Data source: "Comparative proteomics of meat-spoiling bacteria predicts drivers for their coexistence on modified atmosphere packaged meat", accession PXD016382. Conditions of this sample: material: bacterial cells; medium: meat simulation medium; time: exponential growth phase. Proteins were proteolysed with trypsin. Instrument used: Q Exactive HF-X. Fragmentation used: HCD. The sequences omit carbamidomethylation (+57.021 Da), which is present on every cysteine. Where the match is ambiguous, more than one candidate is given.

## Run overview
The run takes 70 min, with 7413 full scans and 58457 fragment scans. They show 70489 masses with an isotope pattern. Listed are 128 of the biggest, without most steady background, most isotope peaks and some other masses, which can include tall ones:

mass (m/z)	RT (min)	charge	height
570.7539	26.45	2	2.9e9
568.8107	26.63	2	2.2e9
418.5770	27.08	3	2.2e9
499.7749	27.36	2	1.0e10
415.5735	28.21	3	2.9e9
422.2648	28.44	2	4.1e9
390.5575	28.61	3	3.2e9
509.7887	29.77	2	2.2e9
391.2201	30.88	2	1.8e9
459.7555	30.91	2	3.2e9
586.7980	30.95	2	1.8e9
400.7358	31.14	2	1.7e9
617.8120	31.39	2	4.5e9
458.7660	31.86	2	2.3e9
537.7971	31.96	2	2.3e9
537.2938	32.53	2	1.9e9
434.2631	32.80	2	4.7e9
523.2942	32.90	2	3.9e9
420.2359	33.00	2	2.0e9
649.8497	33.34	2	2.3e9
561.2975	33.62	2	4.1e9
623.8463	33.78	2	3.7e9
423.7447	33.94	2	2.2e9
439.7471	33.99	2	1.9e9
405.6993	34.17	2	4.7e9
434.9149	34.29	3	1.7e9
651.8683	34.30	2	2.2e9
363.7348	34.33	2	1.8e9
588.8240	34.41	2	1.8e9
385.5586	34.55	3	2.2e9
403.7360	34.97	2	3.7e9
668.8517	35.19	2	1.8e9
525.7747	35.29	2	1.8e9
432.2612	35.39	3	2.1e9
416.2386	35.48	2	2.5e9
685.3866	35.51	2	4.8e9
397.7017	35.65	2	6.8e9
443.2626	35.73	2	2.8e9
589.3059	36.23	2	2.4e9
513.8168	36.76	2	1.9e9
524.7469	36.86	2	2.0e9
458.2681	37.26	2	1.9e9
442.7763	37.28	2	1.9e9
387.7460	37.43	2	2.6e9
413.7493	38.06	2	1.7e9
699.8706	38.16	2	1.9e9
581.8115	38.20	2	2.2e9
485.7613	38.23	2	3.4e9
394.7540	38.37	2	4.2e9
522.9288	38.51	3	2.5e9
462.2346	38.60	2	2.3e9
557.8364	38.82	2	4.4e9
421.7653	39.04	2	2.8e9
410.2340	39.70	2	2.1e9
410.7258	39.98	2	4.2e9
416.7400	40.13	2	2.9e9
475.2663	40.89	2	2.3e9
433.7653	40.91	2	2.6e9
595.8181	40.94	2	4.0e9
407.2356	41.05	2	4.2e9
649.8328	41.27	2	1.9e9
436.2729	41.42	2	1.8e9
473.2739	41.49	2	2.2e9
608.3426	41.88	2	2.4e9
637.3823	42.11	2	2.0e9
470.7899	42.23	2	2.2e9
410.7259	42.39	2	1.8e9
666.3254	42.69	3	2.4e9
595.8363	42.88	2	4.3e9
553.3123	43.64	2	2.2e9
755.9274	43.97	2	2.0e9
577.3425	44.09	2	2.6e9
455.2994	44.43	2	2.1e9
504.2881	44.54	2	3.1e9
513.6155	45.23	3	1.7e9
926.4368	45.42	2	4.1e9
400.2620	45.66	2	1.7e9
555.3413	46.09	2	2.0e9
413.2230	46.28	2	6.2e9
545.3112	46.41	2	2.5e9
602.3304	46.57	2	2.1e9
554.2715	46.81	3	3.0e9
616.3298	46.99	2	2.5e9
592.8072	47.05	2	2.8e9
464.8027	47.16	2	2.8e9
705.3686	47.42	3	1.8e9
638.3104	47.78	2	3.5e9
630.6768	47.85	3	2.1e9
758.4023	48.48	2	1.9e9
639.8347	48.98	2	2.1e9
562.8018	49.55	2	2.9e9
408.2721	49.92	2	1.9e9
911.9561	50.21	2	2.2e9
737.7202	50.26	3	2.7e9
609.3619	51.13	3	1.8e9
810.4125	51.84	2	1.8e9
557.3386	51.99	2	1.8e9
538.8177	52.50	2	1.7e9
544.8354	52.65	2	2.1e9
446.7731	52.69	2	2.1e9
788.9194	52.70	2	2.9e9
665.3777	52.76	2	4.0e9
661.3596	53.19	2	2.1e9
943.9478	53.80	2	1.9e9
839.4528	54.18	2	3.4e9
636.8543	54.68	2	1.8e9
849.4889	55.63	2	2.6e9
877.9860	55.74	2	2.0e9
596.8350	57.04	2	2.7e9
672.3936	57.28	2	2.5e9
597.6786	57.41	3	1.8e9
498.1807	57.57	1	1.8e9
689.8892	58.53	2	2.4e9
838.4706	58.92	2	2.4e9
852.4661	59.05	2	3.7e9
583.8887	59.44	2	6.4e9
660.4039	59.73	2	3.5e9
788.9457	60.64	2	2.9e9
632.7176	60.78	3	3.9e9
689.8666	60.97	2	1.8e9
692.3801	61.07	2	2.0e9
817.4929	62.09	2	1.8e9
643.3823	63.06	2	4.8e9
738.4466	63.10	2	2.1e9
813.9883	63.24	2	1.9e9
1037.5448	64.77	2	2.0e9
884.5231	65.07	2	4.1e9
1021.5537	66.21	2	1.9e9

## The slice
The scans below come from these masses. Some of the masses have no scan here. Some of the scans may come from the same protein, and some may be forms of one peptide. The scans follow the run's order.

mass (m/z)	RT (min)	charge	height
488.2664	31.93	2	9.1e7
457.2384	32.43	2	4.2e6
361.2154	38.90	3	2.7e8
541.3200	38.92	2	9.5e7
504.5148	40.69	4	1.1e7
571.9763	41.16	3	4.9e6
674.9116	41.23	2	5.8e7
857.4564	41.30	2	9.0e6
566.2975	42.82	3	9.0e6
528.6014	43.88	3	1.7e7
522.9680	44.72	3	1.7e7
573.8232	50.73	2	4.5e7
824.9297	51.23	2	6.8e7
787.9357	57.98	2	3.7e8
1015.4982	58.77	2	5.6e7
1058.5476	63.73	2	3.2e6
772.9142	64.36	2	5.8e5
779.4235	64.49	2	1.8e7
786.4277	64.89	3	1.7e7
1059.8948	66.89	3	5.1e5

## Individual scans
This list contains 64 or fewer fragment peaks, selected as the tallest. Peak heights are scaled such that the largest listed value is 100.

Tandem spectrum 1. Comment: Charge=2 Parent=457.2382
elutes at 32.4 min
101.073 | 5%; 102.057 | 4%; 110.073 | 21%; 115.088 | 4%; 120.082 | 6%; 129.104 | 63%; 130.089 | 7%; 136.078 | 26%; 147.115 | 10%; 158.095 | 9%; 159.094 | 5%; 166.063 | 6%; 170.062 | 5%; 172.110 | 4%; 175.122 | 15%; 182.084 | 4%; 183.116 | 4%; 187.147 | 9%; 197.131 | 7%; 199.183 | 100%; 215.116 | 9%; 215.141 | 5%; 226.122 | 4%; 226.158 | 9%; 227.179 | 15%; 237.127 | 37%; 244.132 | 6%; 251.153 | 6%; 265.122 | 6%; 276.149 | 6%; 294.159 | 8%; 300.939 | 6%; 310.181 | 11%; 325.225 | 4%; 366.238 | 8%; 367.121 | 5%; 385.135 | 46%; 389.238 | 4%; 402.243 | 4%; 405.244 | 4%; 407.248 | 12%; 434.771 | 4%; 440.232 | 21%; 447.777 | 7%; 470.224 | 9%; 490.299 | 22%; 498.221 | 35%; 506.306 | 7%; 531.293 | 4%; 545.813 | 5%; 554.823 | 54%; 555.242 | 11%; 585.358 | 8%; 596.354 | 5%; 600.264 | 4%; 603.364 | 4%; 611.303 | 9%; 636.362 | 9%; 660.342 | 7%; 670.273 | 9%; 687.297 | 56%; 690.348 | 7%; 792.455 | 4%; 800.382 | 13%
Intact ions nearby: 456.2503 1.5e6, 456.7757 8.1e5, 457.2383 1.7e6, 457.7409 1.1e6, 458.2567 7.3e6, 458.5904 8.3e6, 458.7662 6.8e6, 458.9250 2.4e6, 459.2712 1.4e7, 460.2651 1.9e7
Peak assignments: 440.232 y4 | 600.264 y5 | 687.297 y6 | 800.382 y7 | 227.179 b2 | 611.303 b5 | 670.273 y6-NH3 | 199.183 a2 | 367.121 int(SCH-H2O) | 385.135 int(SCH) | 498.221 int(ISCH) | 110.073 imm(H)
Interpretation: IISCHIGN (prob. 90%); or LISCHLGN (prob. 5%)
The sequence fits with Ile and with Leu.
Protein: Acetate kinase (ackA, A0A1D2LLN0)

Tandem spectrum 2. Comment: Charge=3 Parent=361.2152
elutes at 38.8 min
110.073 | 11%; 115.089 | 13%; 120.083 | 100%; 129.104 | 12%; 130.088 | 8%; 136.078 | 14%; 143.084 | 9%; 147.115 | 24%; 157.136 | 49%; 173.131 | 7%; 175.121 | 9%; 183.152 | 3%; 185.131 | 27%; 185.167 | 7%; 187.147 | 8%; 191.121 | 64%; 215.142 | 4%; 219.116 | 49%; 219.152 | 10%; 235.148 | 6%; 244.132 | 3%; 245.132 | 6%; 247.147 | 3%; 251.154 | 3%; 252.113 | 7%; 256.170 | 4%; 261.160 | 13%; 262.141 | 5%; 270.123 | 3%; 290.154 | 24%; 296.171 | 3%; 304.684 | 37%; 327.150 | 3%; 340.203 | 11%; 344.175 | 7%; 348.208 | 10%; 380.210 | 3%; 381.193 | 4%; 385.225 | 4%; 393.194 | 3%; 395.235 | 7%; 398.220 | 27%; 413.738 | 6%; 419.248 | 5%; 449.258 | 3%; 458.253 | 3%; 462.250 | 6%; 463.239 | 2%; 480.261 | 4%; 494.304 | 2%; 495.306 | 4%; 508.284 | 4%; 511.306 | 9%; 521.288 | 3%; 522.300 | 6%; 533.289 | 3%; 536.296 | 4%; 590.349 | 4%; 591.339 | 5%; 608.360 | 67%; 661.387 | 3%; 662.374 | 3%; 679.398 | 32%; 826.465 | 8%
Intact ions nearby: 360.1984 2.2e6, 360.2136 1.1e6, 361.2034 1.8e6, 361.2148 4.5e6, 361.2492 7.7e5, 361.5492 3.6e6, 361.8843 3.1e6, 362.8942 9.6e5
Peak assignments: 147.115 y1 | 261.160 y2 | 398.220 y3 | 511.306 y4 | 608.360 y5 | 304.684 y5²⁺ | 679.398 y6 | 340.203 y6²⁺ | 826.465 y7 | 413.738 y7²⁺ | 449.258 y8²⁺ | 185.131 b2 | 256.170 b3 | 129.104 y1-H2O | 130.088 y1-NH3 | 244.132 y2-NH3 | 380.210 y3-H2O | 381.193 y3-NH3 | 591.339 y5-NH3 | 296.171 y5-NH3²⁺ | 662.374 y6-NH3 | 385.225 b4-H2O | 157.136 a2 | 115.089 int(AA-CO) | 143.084 int(AA) | 191.121 int(AF-CO) | 219.116 int(AF) | 251.154 int(LH) | 252.113 int(HN) | 290.154 int(AAF) | 348.208 int(PLH) | 419.248 int(APLH) | 462.250 int(PLHN) | 110.073 imm(H) | 120.083 imm(F)
Interpretation: LAAFAPLHNK (prob. 99%)
Protein: Acetate kinase (ackA, A0A1D2LLN0)

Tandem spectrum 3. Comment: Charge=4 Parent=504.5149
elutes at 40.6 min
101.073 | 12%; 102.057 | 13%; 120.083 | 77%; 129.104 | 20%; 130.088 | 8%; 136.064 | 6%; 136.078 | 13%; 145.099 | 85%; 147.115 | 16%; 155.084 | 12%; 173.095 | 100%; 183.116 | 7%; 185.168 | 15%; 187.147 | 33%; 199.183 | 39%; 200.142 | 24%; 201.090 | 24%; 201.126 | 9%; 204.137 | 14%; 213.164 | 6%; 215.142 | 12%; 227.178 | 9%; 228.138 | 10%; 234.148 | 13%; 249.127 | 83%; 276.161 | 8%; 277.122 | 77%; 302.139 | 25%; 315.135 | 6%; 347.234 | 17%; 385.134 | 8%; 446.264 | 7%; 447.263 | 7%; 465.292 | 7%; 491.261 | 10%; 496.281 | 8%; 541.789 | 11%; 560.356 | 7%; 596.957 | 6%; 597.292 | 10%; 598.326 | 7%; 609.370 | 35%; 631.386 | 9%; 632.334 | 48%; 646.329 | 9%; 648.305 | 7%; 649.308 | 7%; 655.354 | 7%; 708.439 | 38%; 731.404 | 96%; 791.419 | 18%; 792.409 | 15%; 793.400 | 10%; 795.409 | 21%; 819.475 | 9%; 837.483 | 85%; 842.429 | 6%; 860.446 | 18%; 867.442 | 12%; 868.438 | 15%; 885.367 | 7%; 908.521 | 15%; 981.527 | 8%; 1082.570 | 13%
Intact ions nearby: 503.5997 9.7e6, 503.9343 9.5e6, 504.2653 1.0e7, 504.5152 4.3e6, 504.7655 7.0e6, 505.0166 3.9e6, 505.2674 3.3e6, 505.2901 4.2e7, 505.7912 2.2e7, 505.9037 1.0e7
Peak assignments: 147.115 y1 | 204.137 y2 | 447.263 y4 | 631.386 y6 | 791.419 y7 | 646.329 y13²⁺ | 596.957 y17³⁺ | 227.178 b2 | 129.104 y1-H2O | 130.088 y1-NH3 | 302.139 y3-NH3 | 199.183 a2 | 597.292 y17³⁺ isotope
Interpretation: IISCHIGN(+0.98)GASICAIKDGK (prob. 80%)
Protein: Acetate kinase (ackA, A0A1D2LLN0), if the peptide is right

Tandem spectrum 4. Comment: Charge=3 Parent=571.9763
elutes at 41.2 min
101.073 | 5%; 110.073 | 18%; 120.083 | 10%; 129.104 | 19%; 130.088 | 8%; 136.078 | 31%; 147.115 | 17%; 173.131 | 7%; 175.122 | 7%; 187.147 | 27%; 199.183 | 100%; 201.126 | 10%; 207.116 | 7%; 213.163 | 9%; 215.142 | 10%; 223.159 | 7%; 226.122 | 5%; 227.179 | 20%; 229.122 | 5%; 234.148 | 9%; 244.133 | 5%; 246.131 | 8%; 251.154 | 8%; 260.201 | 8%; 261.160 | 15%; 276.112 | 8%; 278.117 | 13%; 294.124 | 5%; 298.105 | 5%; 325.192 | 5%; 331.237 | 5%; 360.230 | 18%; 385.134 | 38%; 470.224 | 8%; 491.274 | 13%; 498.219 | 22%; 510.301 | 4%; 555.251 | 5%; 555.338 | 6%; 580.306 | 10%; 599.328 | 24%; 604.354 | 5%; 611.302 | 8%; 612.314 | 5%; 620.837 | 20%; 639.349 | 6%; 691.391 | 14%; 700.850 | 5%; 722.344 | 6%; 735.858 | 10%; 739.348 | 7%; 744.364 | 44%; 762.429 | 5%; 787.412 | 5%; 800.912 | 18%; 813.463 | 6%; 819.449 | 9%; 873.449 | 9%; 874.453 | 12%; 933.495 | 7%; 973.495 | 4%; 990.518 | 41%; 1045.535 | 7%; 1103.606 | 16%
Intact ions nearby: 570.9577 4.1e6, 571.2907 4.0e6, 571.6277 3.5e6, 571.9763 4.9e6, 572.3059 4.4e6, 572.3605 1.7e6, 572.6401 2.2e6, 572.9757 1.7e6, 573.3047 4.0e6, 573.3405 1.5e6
Peak assignments: 147.115 y1 | 260.201 y2 | 331.237 y3 | 491.274 y4 | 604.354 y5 | 691.391 y6 | 762.429 y7 | 819.449 y8 | 933.495 y9 | 990.518 y10 | 1103.606 y11 | 620.837 y12²⁺ | 700.850 y13²⁺ | 744.364 y14²⁺ | 800.912 y15²⁺ | 227.179 b2 | 611.302 b5 | 612.314 b12²⁺ | 129.104 y1-H2O | 130.088 y1-NH3 | 973.495 y10-NH3 | 735.858 y14-NH3²⁺ | 199.183 a2 | 173.131 int(IS-CO) | 201.126 int(IS) | 223.159 int(HI-CO) | 251.154 int(HI) | 385.134 int(SCH) | 498.219 int(ISCH) | 110.073 imm(H)
Interpretation: IISCHIGNGASICAIK (prob. 90%)
Protein: Acetate kinase (ackA, A0A1D2LLN0)

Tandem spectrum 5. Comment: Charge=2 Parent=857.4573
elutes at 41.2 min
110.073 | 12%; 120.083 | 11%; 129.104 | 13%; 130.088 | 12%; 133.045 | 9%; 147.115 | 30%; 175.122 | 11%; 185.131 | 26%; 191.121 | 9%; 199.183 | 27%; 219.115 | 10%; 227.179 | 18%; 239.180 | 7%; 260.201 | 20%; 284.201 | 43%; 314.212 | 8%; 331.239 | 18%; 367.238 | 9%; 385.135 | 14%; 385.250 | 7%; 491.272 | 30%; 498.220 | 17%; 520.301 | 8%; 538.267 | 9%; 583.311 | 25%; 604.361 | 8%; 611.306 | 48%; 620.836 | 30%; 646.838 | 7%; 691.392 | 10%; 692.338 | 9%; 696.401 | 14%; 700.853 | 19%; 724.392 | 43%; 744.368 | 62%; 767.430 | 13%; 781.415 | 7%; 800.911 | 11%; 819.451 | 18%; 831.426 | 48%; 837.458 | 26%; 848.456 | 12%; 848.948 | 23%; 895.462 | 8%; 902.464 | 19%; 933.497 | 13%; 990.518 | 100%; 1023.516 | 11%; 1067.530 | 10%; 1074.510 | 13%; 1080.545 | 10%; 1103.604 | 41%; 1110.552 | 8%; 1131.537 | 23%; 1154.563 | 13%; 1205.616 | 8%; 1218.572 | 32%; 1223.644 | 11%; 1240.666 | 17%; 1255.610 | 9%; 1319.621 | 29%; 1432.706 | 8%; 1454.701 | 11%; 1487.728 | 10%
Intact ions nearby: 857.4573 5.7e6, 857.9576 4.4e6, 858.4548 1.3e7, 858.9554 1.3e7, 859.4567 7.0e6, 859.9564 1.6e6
The same neutral mass as scan 4, at another charge and at about the same time. Shared peaks include that scan's y8, y9, y10, y11, y12²⁺, y13²⁺, y14²⁺ and y15²⁺.
Peak assignments: 147.115 y1 | 260.201 y2 | 331.239 y3 | 491.272 y4 | 604.361 y5 | 691.392 y6 | 819.451 y8 | 933.497 y9 | 990.518 y10 | 1103.604 y11 | 1240.666 y12 | 620.836 y12²⁺ | 700.853 y13²⁺ | 1487.728 y14 | 744.368 y14²⁺ | 800.911 y15²⁺ | 227.179 b2 | 314.212 b3 | 611.306 b5 | 724.392 b6 | 781.415 b7 | 895.462 b8 | 1023.516 b10 | 1110.552 b11 | 1223.644 b12 | 692.338 b13²⁺ | 1454.701 b14 | 129.104 y1-H2O | 130.088 y1-NH3 | 199.183 a2 | 583.311 a5 | 696.401 a6 | 848.456 precursor-H2O²⁺ | 848.948 precursor-NH3²⁺ | 385.135 int(SCH) | 498.220 int(ISCH) | 110.073 imm(H) | 133.045 imm(C(cam))
Interpretation: IISCHIGNGASICAIK (prob. 99%)
Protein: Acetate kinase (ackA, A0A1D2LLN0)
Probable second peptide in the scan: IAVLTSGGDAPGM(+15.99)NAAVR [z=2] - 175.122 y1 | 185.131 b2 | 284.201 b3 | 831.426 y8 | 902.464 y9 | 1074.510 y11 | 1131.537 y12 | 1218.572 y13 | 1319.621 y14 | 1432.706 y15

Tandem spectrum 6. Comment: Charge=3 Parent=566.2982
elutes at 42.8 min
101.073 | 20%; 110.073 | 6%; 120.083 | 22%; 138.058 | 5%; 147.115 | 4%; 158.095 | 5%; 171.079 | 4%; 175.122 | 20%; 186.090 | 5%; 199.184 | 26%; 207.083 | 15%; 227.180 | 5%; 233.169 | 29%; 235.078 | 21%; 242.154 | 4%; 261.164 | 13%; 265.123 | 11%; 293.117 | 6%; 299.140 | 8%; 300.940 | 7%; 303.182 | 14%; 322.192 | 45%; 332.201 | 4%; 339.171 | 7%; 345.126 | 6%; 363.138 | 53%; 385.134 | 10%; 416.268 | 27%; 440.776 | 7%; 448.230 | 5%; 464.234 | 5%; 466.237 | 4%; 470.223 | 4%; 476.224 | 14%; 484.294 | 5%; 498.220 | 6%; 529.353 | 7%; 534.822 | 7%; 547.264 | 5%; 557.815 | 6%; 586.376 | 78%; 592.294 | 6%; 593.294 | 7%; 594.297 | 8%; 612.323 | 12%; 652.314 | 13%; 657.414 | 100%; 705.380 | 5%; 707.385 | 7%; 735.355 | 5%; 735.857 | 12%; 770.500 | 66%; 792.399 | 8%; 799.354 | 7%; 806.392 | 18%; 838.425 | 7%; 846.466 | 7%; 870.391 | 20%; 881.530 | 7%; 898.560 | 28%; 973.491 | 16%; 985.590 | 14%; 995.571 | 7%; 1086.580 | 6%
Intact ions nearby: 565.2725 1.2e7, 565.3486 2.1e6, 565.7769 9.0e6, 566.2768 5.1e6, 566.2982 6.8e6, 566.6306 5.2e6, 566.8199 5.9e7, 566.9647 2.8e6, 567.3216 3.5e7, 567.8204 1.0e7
Peak assignments: 147.115 y1 | 973.491 y10 | 1086.580 y11 | 612.323 y12²⁺ | 735.857 y14²⁺ | 792.399 y15²⁺ | 227.180 b2 | 547.264 b11²⁺ | 593.294 b5-H2O | 199.184 a2 | 110.073 imm(H)
Interpretation: IISCHIGN(-17.03)GASICAIK (prob. 30%)
Protein: Acetate kinase (ackA, A0A1D2LLN0), if the peptide is right

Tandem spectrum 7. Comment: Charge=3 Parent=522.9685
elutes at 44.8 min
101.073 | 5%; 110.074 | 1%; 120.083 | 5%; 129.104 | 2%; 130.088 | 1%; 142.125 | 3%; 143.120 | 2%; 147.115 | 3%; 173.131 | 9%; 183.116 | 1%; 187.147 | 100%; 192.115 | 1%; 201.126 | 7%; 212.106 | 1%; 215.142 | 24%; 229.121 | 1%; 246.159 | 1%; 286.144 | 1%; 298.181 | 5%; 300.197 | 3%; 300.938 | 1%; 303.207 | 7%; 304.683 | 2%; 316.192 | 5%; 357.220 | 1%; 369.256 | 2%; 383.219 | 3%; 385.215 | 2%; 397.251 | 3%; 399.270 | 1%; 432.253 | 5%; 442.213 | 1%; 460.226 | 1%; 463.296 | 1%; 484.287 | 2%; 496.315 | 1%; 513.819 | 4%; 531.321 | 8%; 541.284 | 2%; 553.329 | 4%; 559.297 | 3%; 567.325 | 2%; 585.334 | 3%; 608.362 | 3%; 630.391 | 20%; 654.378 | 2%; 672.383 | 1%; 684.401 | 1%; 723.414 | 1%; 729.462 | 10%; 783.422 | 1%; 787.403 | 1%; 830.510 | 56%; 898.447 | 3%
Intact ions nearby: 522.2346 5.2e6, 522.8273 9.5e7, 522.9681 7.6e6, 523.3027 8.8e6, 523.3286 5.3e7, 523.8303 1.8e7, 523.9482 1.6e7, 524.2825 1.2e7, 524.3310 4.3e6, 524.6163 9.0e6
Compared with scan 2, the neutral mass is about 485.26 Da heavier. Shared peaks include that scan's y1, y5 and y5²⁺.
Peak assignments: 147.115 y1 | 608.362 y5 | 304.683 y5²⁺ | 585.334 b11²⁺ | 130.088 y1-NH3 | 723.414 b7-H2O | 215.142 a2 | 110.074 imm(H) | 120.083 imm(F)
Interpretation: EIDKLAAFAPLHNK (prob. 60%)
Protein: Acetate kinase (ackA, A0A1D2LLN0), if the peptide is right

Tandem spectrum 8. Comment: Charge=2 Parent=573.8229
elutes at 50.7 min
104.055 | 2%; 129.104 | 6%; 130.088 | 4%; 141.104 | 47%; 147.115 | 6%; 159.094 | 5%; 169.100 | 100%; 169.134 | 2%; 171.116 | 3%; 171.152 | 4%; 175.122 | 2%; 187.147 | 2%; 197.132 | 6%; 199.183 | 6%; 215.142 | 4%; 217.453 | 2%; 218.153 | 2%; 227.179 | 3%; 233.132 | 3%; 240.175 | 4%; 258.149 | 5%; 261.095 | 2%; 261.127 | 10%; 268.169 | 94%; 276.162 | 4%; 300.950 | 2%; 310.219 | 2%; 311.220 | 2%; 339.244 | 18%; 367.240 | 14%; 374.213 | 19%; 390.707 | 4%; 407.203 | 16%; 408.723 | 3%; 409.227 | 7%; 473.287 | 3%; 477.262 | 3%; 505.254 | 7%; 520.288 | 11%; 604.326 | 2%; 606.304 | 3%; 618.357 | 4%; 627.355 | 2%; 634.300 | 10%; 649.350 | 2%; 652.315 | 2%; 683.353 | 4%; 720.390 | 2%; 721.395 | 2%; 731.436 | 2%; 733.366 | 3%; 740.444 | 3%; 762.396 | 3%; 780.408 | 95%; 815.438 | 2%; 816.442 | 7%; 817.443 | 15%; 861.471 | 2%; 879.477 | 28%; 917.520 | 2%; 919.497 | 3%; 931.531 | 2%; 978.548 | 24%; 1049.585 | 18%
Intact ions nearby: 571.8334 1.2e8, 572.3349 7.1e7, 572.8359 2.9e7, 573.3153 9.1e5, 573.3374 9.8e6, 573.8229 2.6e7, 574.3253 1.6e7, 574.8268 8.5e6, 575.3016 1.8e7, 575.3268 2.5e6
Peak assignments: 147.115 y1 | 276.162 y2 | 407.203 y3 | 520.288 y4 | 683.353 y5 | 780.408 y6 | 390.707 y6²⁺ | 879.477 y7 | 978.548 y8 | 1049.585 y9 | 169.100 b2 | 268.169 b3 | 367.240 b4 | 627.355 b6 | 740.444 b7 | 129.104 y1-H2O | 130.088 y1-NH3 | 258.149 y2-H2O | 762.396 y6-H2O | 861.471 y7-H2O | 141.104 a2 | 240.175 a3 | 339.244 a4 | 169.134 int(VP-CO) | 171.116 int(AV) | 197.132 int(VP) | 233.132 int(PY-CO) | 261.095 int(ME) | 261.127 int(PY) | 374.213 int(PYL) | 473.287 int(VPYL) | 505.254 int(PYLM) | 634.300 int(PYLME) | 104.055 imm(M)
Interpretation: PAVVPYLMEK (prob. 99%)
Protein: Acetate kinase (ackA, A0A1D2LLN0)

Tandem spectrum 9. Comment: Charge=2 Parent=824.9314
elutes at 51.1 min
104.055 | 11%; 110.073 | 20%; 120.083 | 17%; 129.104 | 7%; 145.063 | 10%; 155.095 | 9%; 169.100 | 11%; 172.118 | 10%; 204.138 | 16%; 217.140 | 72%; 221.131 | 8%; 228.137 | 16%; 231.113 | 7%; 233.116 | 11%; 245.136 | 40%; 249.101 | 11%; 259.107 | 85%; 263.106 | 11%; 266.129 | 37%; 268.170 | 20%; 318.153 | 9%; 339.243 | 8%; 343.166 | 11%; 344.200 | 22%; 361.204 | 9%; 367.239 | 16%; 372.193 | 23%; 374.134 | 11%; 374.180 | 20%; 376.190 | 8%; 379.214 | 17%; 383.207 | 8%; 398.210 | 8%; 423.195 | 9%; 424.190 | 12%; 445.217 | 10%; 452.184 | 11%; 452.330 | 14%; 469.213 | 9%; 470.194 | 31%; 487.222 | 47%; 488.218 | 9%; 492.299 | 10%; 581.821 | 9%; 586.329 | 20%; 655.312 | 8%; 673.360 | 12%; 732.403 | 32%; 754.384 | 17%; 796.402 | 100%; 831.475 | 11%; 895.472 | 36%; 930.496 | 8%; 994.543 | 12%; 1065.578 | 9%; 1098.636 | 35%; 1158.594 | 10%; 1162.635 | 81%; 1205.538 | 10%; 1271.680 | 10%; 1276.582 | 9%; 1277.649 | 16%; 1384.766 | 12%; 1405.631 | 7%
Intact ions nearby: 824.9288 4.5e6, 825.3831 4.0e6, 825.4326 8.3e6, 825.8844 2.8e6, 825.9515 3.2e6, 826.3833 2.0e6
Peak assignments: 423.195 y3 | 796.402 y6 | 895.472 y7 | 994.543 y8 | 1065.578 y9 | 1162.635 y10 | 581.821 y10²⁺ | 145.063 b2 | 259.107 b3 | 372.193 b4 | 487.222 b5 | 655.312 b7 | 754.384 b8 | 129.104 y1-H2O | 732.403 y6-CH4SO | 831.475 y7-CH4SO | 1098.636 y10-CH4SO | 469.213 b5-H2O | 470.194 b5-NH3 | 231.113 a3 | 344.200 a4 | 169.100 int(PA) | 228.137 int(NL) | 268.170 int(PAV) | 343.166 int(NLD) | 367.239 int(PAVV) | 104.055 imm(M)
Interpretation: SGNLDPAVVPYLM(+15.99)EK (prob. 99%)
Protein: Acetate kinase (ackA, A0A1D2LLN0)
Probable second peptide in the scan: MLEAAEVCHQTFDV [z=2] - 233.116 y2 | 245.136 b2 | 374.180 b3 | 445.217 b4 | 1205.538 y10 | 1276.582 y11 | 1405.631 y12

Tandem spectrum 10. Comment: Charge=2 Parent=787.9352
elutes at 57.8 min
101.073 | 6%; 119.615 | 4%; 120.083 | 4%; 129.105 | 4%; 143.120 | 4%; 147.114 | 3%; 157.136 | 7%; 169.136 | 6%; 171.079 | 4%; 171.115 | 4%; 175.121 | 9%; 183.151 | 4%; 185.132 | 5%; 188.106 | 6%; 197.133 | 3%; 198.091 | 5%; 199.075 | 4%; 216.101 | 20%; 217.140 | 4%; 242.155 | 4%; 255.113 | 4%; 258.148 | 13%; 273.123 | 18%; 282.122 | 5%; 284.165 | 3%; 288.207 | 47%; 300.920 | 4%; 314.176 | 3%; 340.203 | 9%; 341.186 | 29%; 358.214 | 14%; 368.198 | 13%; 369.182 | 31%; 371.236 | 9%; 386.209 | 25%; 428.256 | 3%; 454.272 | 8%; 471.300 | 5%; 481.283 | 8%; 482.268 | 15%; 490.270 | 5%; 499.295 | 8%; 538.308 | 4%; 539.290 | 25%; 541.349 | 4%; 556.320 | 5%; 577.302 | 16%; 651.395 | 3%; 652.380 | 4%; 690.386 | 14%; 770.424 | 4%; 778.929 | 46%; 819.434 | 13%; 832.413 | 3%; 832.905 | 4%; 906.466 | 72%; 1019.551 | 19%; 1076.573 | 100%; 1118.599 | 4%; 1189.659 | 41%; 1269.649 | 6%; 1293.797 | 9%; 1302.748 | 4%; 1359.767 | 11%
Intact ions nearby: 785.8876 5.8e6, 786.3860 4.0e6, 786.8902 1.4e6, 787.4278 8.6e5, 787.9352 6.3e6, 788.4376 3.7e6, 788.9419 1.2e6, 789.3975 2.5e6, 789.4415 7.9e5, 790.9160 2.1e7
Peak assignments: 175.121 y1 | 288.207 y2 | 490.270 y4 | 577.302 y5 | 690.386 y6 | 819.434 y7 | 906.466 y8 | 1019.551 y9 | 1076.573 y10 | 1189.659 y11 | 1302.748 y12 | 1359.767 y13 | 216.101 b2 | 273.123 b3 | 386.209 b4 | 499.295 b5 | 556.320 b6 | 198.091 b2-H2O | 199.075 b2-NH3 | 255.113 b3-H2O | 368.198 b4-H2O | 369.182 b4-NH3 | 481.283 b5-H2O | 482.268 b5-NH3 | 538.308 b6-H2O | 539.290 b6-NH3 | 651.395 b7-H2O | 652.380 b7-NH3 | 1269.649 b13-H2O | 101.073 a1 | 188.106 a2 | 358.214 a4 | 471.300 a5 | 778.929 precursor-H2O²⁺ | 143.120 int(GL-CO) | 171.115 int(GL) | 258.148 int(SGL) | 371.236 int(SGLL)
Interpretation: QSGLLGISELSSDLR (prob. 99%)
Protein: Acetate kinase (ackA, A0A1D2LLN0)

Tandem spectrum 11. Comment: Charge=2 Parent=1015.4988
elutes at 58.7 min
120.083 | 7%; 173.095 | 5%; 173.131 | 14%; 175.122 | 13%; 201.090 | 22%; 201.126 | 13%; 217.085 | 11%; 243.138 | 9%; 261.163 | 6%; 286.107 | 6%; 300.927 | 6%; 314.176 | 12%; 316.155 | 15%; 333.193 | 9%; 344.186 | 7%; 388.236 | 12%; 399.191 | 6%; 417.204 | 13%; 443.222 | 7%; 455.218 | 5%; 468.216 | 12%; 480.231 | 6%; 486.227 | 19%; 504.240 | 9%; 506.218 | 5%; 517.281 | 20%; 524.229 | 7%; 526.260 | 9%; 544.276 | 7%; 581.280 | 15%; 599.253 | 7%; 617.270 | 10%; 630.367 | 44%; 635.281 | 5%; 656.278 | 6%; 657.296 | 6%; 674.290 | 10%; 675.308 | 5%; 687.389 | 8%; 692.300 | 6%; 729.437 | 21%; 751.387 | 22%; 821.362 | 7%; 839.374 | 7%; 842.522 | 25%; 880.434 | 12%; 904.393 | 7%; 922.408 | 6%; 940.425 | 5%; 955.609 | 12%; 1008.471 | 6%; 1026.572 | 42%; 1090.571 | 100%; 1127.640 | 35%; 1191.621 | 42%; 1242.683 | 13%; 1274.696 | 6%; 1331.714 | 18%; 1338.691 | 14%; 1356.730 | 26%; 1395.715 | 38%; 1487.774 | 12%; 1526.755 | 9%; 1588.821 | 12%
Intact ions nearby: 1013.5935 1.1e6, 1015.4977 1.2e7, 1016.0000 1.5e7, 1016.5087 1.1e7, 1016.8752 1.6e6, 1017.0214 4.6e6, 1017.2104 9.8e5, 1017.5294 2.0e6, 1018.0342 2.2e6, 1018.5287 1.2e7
Peak assignments: 175.122 y1 | 333.193 y3 | 480.231 y4 | 581.280 y5 | 751.387 y7 | 880.434 y8 | 1090.571 y10 | 1191.621 y11 | 1338.691 y12 | 1395.715 y13 | 1526.755 y14 | 201.126 b2 | 316.155 b3 | 417.204 b4 | 504.240 b5 | 635.281 b6 | 692.300 b7 | 839.374 b8 | 940.425 b9 | 687.389 y7-CH4SO | 1026.572 y10-CH4SO | 1274.696 y12-CH4SO | 1331.714 y13-CH4SO | 399.191 b4-H2O | 486.227 b5-H2O | 617.270 b6-H2O | 674.290 b7-H2O | 821.362 b8-H2O | 922.408 b9-H2O | 173.131 a2 | 217.085 int(DT) | 243.138 int(LE) | 120.083 imm(F)
Interpretation: SLDTSMGFTPLEGLTM(+15.99)GTR (prob. 99%)
Protein: Acetate kinase (ackA, A0A1D2LLN0)
Probable second peptide in the scan: AEIETMNDGDILVLENVR [z=2] - 201.090 b2 | 314.176 b3 | 388.236 y3 | 443.222 b4 | 517.281 y4 | 630.367 y5 | 675.308 b6 | 729.437 y6 | 842.522 y7 | 955.609 y8 | 1242.683 y11 | 1356.730 y12 | 1487.774 y13 | 1588.821 y14

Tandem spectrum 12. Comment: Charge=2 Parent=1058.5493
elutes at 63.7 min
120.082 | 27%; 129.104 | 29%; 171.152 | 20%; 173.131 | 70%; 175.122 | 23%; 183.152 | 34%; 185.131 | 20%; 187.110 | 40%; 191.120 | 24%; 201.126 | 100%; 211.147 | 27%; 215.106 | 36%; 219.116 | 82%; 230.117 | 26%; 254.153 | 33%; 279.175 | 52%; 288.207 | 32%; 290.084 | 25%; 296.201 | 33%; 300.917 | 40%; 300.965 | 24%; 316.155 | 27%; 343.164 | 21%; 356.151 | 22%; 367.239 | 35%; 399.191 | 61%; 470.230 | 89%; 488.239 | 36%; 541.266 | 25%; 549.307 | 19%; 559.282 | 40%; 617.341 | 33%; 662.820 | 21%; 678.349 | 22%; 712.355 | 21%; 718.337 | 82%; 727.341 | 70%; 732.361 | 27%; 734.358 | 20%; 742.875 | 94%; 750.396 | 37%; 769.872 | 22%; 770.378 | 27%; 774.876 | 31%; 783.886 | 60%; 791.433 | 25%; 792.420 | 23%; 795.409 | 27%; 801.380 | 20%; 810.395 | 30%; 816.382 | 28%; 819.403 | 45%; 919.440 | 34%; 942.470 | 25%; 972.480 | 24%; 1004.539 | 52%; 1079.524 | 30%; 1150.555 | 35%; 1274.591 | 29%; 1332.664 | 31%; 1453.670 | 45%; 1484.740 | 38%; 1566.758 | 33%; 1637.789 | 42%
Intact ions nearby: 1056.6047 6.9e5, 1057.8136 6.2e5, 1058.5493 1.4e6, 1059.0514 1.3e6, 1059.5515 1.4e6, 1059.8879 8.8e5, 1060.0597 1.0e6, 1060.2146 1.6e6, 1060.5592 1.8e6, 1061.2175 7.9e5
Peak assignments: 279.175 y2 | 215.106 b2 | 316.155 b3 | 488.239 b5 | 559.282 b6 | 816.382 b8 | 972.480 b10 | 662.820 b13²⁺ | 1453.670 b14 | 727.341 b14²⁺ | 1566.758 b15 | 783.886 b15²⁺ | 1637.789 b16 | 819.403 b16²⁺ | 399.191 b4-H2O | 470.230 b5-H2O | 541.266 b6-H2O | 718.337 b14-H2O²⁺ | 774.876 b15-H2O²⁺ | 810.395 b16-H2O²⁺ | 187.110 a2 | 173.131 int(VT-CO) | 185.131 int(LA) | 201.126 int(VT) | 120.082 imm(F)
Interpretation: DVTTAAQEGVHQSELALSIF (prob. 99%)
Protein: Acetate kinase (ackA, A0A1D2LLN0)

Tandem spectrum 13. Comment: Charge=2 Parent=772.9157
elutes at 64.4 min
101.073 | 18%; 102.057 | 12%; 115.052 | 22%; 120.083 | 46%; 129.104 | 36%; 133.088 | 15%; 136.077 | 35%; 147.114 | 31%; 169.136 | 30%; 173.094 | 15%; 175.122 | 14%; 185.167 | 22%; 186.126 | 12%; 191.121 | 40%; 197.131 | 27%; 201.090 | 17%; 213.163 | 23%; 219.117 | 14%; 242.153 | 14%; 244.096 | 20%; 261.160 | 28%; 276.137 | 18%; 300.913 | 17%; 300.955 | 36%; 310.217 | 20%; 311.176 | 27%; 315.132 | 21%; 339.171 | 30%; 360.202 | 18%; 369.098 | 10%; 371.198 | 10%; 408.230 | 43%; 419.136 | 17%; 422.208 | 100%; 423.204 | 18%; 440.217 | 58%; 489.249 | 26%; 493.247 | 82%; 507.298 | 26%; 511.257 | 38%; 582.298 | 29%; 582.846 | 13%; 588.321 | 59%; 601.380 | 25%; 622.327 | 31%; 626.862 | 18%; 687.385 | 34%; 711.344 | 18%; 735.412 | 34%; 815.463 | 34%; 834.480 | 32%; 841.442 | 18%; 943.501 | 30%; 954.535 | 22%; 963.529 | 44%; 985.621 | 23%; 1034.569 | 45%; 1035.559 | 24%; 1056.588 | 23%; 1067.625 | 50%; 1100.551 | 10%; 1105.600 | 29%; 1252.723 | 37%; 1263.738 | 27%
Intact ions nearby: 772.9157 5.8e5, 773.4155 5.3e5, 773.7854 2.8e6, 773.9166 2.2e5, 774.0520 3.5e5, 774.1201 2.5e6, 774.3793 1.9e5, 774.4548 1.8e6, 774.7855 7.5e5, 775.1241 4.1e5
Peak assignments: 147.114 y1 | 261.160 y2 | 408.230 y3 | 507.298 y4 | 622.327 y5 | 735.412 y6 | 834.480 y7 | 963.529 y8 | 1034.569 y9 | 1105.600 y10 | 339.171 b3 | 440.217 b4 | 511.257 b5 | 582.298 b6 | 711.344 b7 | 129.104 y1-H2O | 422.208 b4-H2O | 493.247 b5-H2O | 311.176 a3 | 173.094 int(TA) | 185.167 int(VI-CO) | 201.090 int(AE) | 213.163 int(VI) | 371.198 int(AAEV) | 102.057 imm(E) | 120.083 imm(F)
Interpretation: (-18.01)-ENLTAAEVIDVFNK (prob. 75%)
Protein: Acetate kinase (ackA, A0A1D2LLN0), if the peptide is right

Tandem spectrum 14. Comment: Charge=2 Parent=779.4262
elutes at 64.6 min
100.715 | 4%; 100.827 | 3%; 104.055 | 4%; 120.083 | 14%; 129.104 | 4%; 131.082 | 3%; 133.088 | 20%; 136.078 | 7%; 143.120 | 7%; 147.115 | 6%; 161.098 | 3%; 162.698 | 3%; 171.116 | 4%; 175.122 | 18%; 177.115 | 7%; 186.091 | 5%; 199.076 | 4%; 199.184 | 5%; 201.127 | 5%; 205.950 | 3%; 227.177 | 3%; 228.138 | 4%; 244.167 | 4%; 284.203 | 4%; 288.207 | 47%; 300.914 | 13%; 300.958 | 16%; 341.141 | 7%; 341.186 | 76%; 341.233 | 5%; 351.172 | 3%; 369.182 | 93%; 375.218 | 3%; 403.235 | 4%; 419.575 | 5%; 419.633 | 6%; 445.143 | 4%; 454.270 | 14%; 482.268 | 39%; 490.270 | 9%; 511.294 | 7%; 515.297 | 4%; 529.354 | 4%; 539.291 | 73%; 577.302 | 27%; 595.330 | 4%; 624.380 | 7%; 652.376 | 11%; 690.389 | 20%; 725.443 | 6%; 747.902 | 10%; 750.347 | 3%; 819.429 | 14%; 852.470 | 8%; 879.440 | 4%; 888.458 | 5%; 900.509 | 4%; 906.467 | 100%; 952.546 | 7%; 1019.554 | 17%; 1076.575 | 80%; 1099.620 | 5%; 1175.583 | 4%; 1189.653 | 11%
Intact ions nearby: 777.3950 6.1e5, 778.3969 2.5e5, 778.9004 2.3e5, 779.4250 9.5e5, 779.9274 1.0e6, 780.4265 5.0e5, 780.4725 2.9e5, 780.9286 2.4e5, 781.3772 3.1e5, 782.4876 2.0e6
Relative to scan 10, this peptide measures about 17.02 Da lighter. Shared peaks include scan 10's y4, y5, y6, y7, y8, y9, y10 and y11. Shifted by that mass: that scan's b4 to 369.182, b5 to 482.268, b6 to 539.291.
Peak assignments: 175.122 y1 | 288.207 y2 | 403.235 y3 | 490.270 y4 | 577.302 y5 | 690.389 y6 | 819.429 y7 | 906.467 y8 | 1019.554 y9 | 1076.575 y10 | 1189.653 y11 | 595.330 y11²⁺ | 199.076 b2 | 369.182 b4 | 482.268 b5 | 539.291 b6 | 652.376 b7 | 888.458 y8-H2O | 351.172 b4-H2O | 341.186 a4 | 454.270 a5 | 511.294 a6 | 624.380 a7 | 143.120 int(GL-CO) | 171.116 int(GL) | 199.184 int(LL-CO) | 201.127 int(IS) | 227.177 int(LL) | 284.203 int(GLL)
Interpretation: (-17.03)-QSGLLGISELSSDLR (prob. 90%)
Protein: Acetate kinase (ackA, A0A1D2LLN0)

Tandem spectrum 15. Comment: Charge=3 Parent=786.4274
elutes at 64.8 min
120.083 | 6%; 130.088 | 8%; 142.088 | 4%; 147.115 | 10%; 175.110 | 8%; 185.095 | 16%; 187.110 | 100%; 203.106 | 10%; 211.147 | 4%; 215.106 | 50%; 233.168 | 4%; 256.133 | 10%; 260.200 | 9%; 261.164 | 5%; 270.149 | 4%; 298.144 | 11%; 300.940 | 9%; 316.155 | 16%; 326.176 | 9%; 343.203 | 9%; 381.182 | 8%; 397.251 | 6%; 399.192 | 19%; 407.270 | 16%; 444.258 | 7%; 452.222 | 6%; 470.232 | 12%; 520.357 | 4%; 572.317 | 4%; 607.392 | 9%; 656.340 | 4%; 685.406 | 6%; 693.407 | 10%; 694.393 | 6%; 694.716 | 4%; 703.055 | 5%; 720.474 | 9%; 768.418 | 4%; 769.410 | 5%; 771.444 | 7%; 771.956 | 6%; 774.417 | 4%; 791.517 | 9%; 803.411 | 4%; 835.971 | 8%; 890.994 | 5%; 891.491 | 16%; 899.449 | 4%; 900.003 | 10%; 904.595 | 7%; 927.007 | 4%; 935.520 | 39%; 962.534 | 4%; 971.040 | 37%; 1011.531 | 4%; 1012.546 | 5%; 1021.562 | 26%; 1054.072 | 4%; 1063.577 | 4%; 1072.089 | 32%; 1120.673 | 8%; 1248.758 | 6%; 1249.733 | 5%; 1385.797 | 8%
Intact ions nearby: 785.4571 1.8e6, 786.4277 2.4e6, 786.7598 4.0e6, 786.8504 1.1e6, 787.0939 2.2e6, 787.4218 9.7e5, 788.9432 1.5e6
Relative to scan 12, this peptide measures about 241.18 Da heavier. Shared peaks include that scan's b2 and b3. Shifted by that mass: scan 12's y2 to 520.357 (y4 here).
Peak assignments: 147.115 y1 | 260.200 y2 | 407.270 y3 | 520.357 y4 | 607.392 y5 | 720.474 y6 | 791.517 y7 | 904.595 y8 | 1120.673 y10 | 1385.797 y12 | 693.407 y12²⁺ | 771.444 y14²⁺ | 835.971 y15²⁺ | 900.003 y16²⁺ | 935.520 y17²⁺ | 971.040 y18²⁺ | 1021.562 y19²⁺ | 1072.089 y20²⁺ | 215.106 b2 | 316.155 b3 | 130.088 y1-NH3 | 890.994 y16-H2O²⁺ | 891.491 y16-NH3²⁺ | 927.007 y17-NH3²⁺ | 962.534 y18-NH3²⁺ | 1063.577 y20-NH3²⁺ | 298.144 b3-H2O | 399.192 b4-H2O | 470.232 b5-H2O | 187.110 a2 | 175.110 int(TT-CO) | 185.095 int(TT-H2O) | 203.106 int(TT) | 233.168 int(IF-CO) | 261.164 int(IF) | 120.083 imm(F)
Interpretation: DVTTAAQEGVHQSELALSIFIK (prob. 99%)
Protein: Acetate kinase (ackA, A0A1D2LLN0)

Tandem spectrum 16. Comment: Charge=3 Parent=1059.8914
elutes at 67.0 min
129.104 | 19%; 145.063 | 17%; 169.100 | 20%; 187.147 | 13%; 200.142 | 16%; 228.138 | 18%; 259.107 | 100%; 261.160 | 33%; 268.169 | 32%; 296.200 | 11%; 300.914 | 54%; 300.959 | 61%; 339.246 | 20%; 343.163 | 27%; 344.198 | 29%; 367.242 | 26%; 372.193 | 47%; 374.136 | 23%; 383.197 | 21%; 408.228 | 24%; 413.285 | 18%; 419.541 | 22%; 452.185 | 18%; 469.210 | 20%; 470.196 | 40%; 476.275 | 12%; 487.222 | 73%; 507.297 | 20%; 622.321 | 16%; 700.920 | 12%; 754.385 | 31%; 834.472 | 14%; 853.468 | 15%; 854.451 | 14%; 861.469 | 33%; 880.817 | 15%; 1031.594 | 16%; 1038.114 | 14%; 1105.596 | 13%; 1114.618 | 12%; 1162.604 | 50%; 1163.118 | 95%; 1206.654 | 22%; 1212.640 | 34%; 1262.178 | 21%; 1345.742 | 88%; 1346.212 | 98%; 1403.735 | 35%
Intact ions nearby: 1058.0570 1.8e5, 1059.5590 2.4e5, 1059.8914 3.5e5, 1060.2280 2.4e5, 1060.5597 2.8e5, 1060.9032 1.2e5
Relative to scan 9, the neutral mass is about 1528.80 Da heavier. Shared peaks include that scan's b2, b3, b4, b5 and b8. Shifted by that mass, divided by the ion's charge: that scan's y10²⁺ to 1346.212 (y24²⁺ here).
Peak assignments: 261.160 y2 | 408.228 y3 | 507.297 y4 | 622.321 y5 | 834.472 y7 | 1105.596 y10 | 1206.654 y11 | 1163.118 y20²⁺ | 1212.640 y21²⁺ | 1262.178 y22²⁺ | 1346.212 y24²⁺ | 1403.735 y25²⁺ | 145.063 b2 | 259.107 b3 | 372.193 b4 | 487.222 b5 | 754.385 b8 | 853.468 b9 | 129.104 y1-H2O | 469.210 b5-H2O | 470.196 b5-NH3 | 344.198 a4 | 169.100 int(PA) | 200.142 int(NL-CO) | 228.138 int(NL) | 268.169 int(PAV) | 296.200 int(VVP) | 343.163 int(NLD) | 367.242 int(PAVV) | 383.197 int(DPAV)
Interpretation: SGNLDPAVVPYLMEKEN(+0.98)LTAAEVIDVFNK (prob. 75%)
Protein: Acetate kinase (ackA, A0A1D2LLN0), if the peptide is right

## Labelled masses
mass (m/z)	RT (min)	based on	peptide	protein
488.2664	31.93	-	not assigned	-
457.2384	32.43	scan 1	IISCHIGN	ackA
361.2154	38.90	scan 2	LAAFAPLHNK	ackA
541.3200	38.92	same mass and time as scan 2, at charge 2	LAAFAPLHNK	ackA
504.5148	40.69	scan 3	IISCHIGN(+0.98)GASICAIKDGK (uncertain)	ackA, if the peptide is right
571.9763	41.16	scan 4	IISCHIGNGASICAIK	ackA
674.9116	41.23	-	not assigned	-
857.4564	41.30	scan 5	IISCHIGNGASICAIK	ackA
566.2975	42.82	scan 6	IISCHIGN(-17.03)GASICAIK (only a guess)	ackA, if the peptide is right
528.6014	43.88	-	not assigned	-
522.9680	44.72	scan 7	EIDKLAAFAPLHNK (uncertain)	ackA, if the peptide is right
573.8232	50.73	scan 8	PAVVPYLMEK	ackA
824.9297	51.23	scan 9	SGNLDPAVVPYLM(+15.99)EK	ackA
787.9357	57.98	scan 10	QSGLLGISELSSDLR	ackA
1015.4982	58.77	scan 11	SLDTSMGFTPLEGLTM(+15.99)GTR	ackA
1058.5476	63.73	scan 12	DVTTAAQEGVHQSELALSIF	ackA
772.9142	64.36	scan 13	(-18.01)-ENLTAAEVIDVFNK (uncertain)	ackA, if the peptide is right
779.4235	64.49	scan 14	(-17.03)-QSGLLGISELSSDLR	ackA
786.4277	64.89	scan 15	DVTTAAQEGVHQSELALSIFIK	ackA
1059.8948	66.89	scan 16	SGNLDPAVVPYLMEKEN(+0.98)LTAAEVIDVFNK (uncertain)	ackA, if the peptide is right

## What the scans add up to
- Scans 1, 2, 4, 5, 8, 9, 10, 11, 12, 14 and 15: 9 peptides of Acetate kinase (ackA, A0A1D2LLN0). These scans cover residues 115-124, 203-218, 222-255 and 270-306 of its 401 residues. Scans 3, 6, 7, 13 and 16 may belong here too.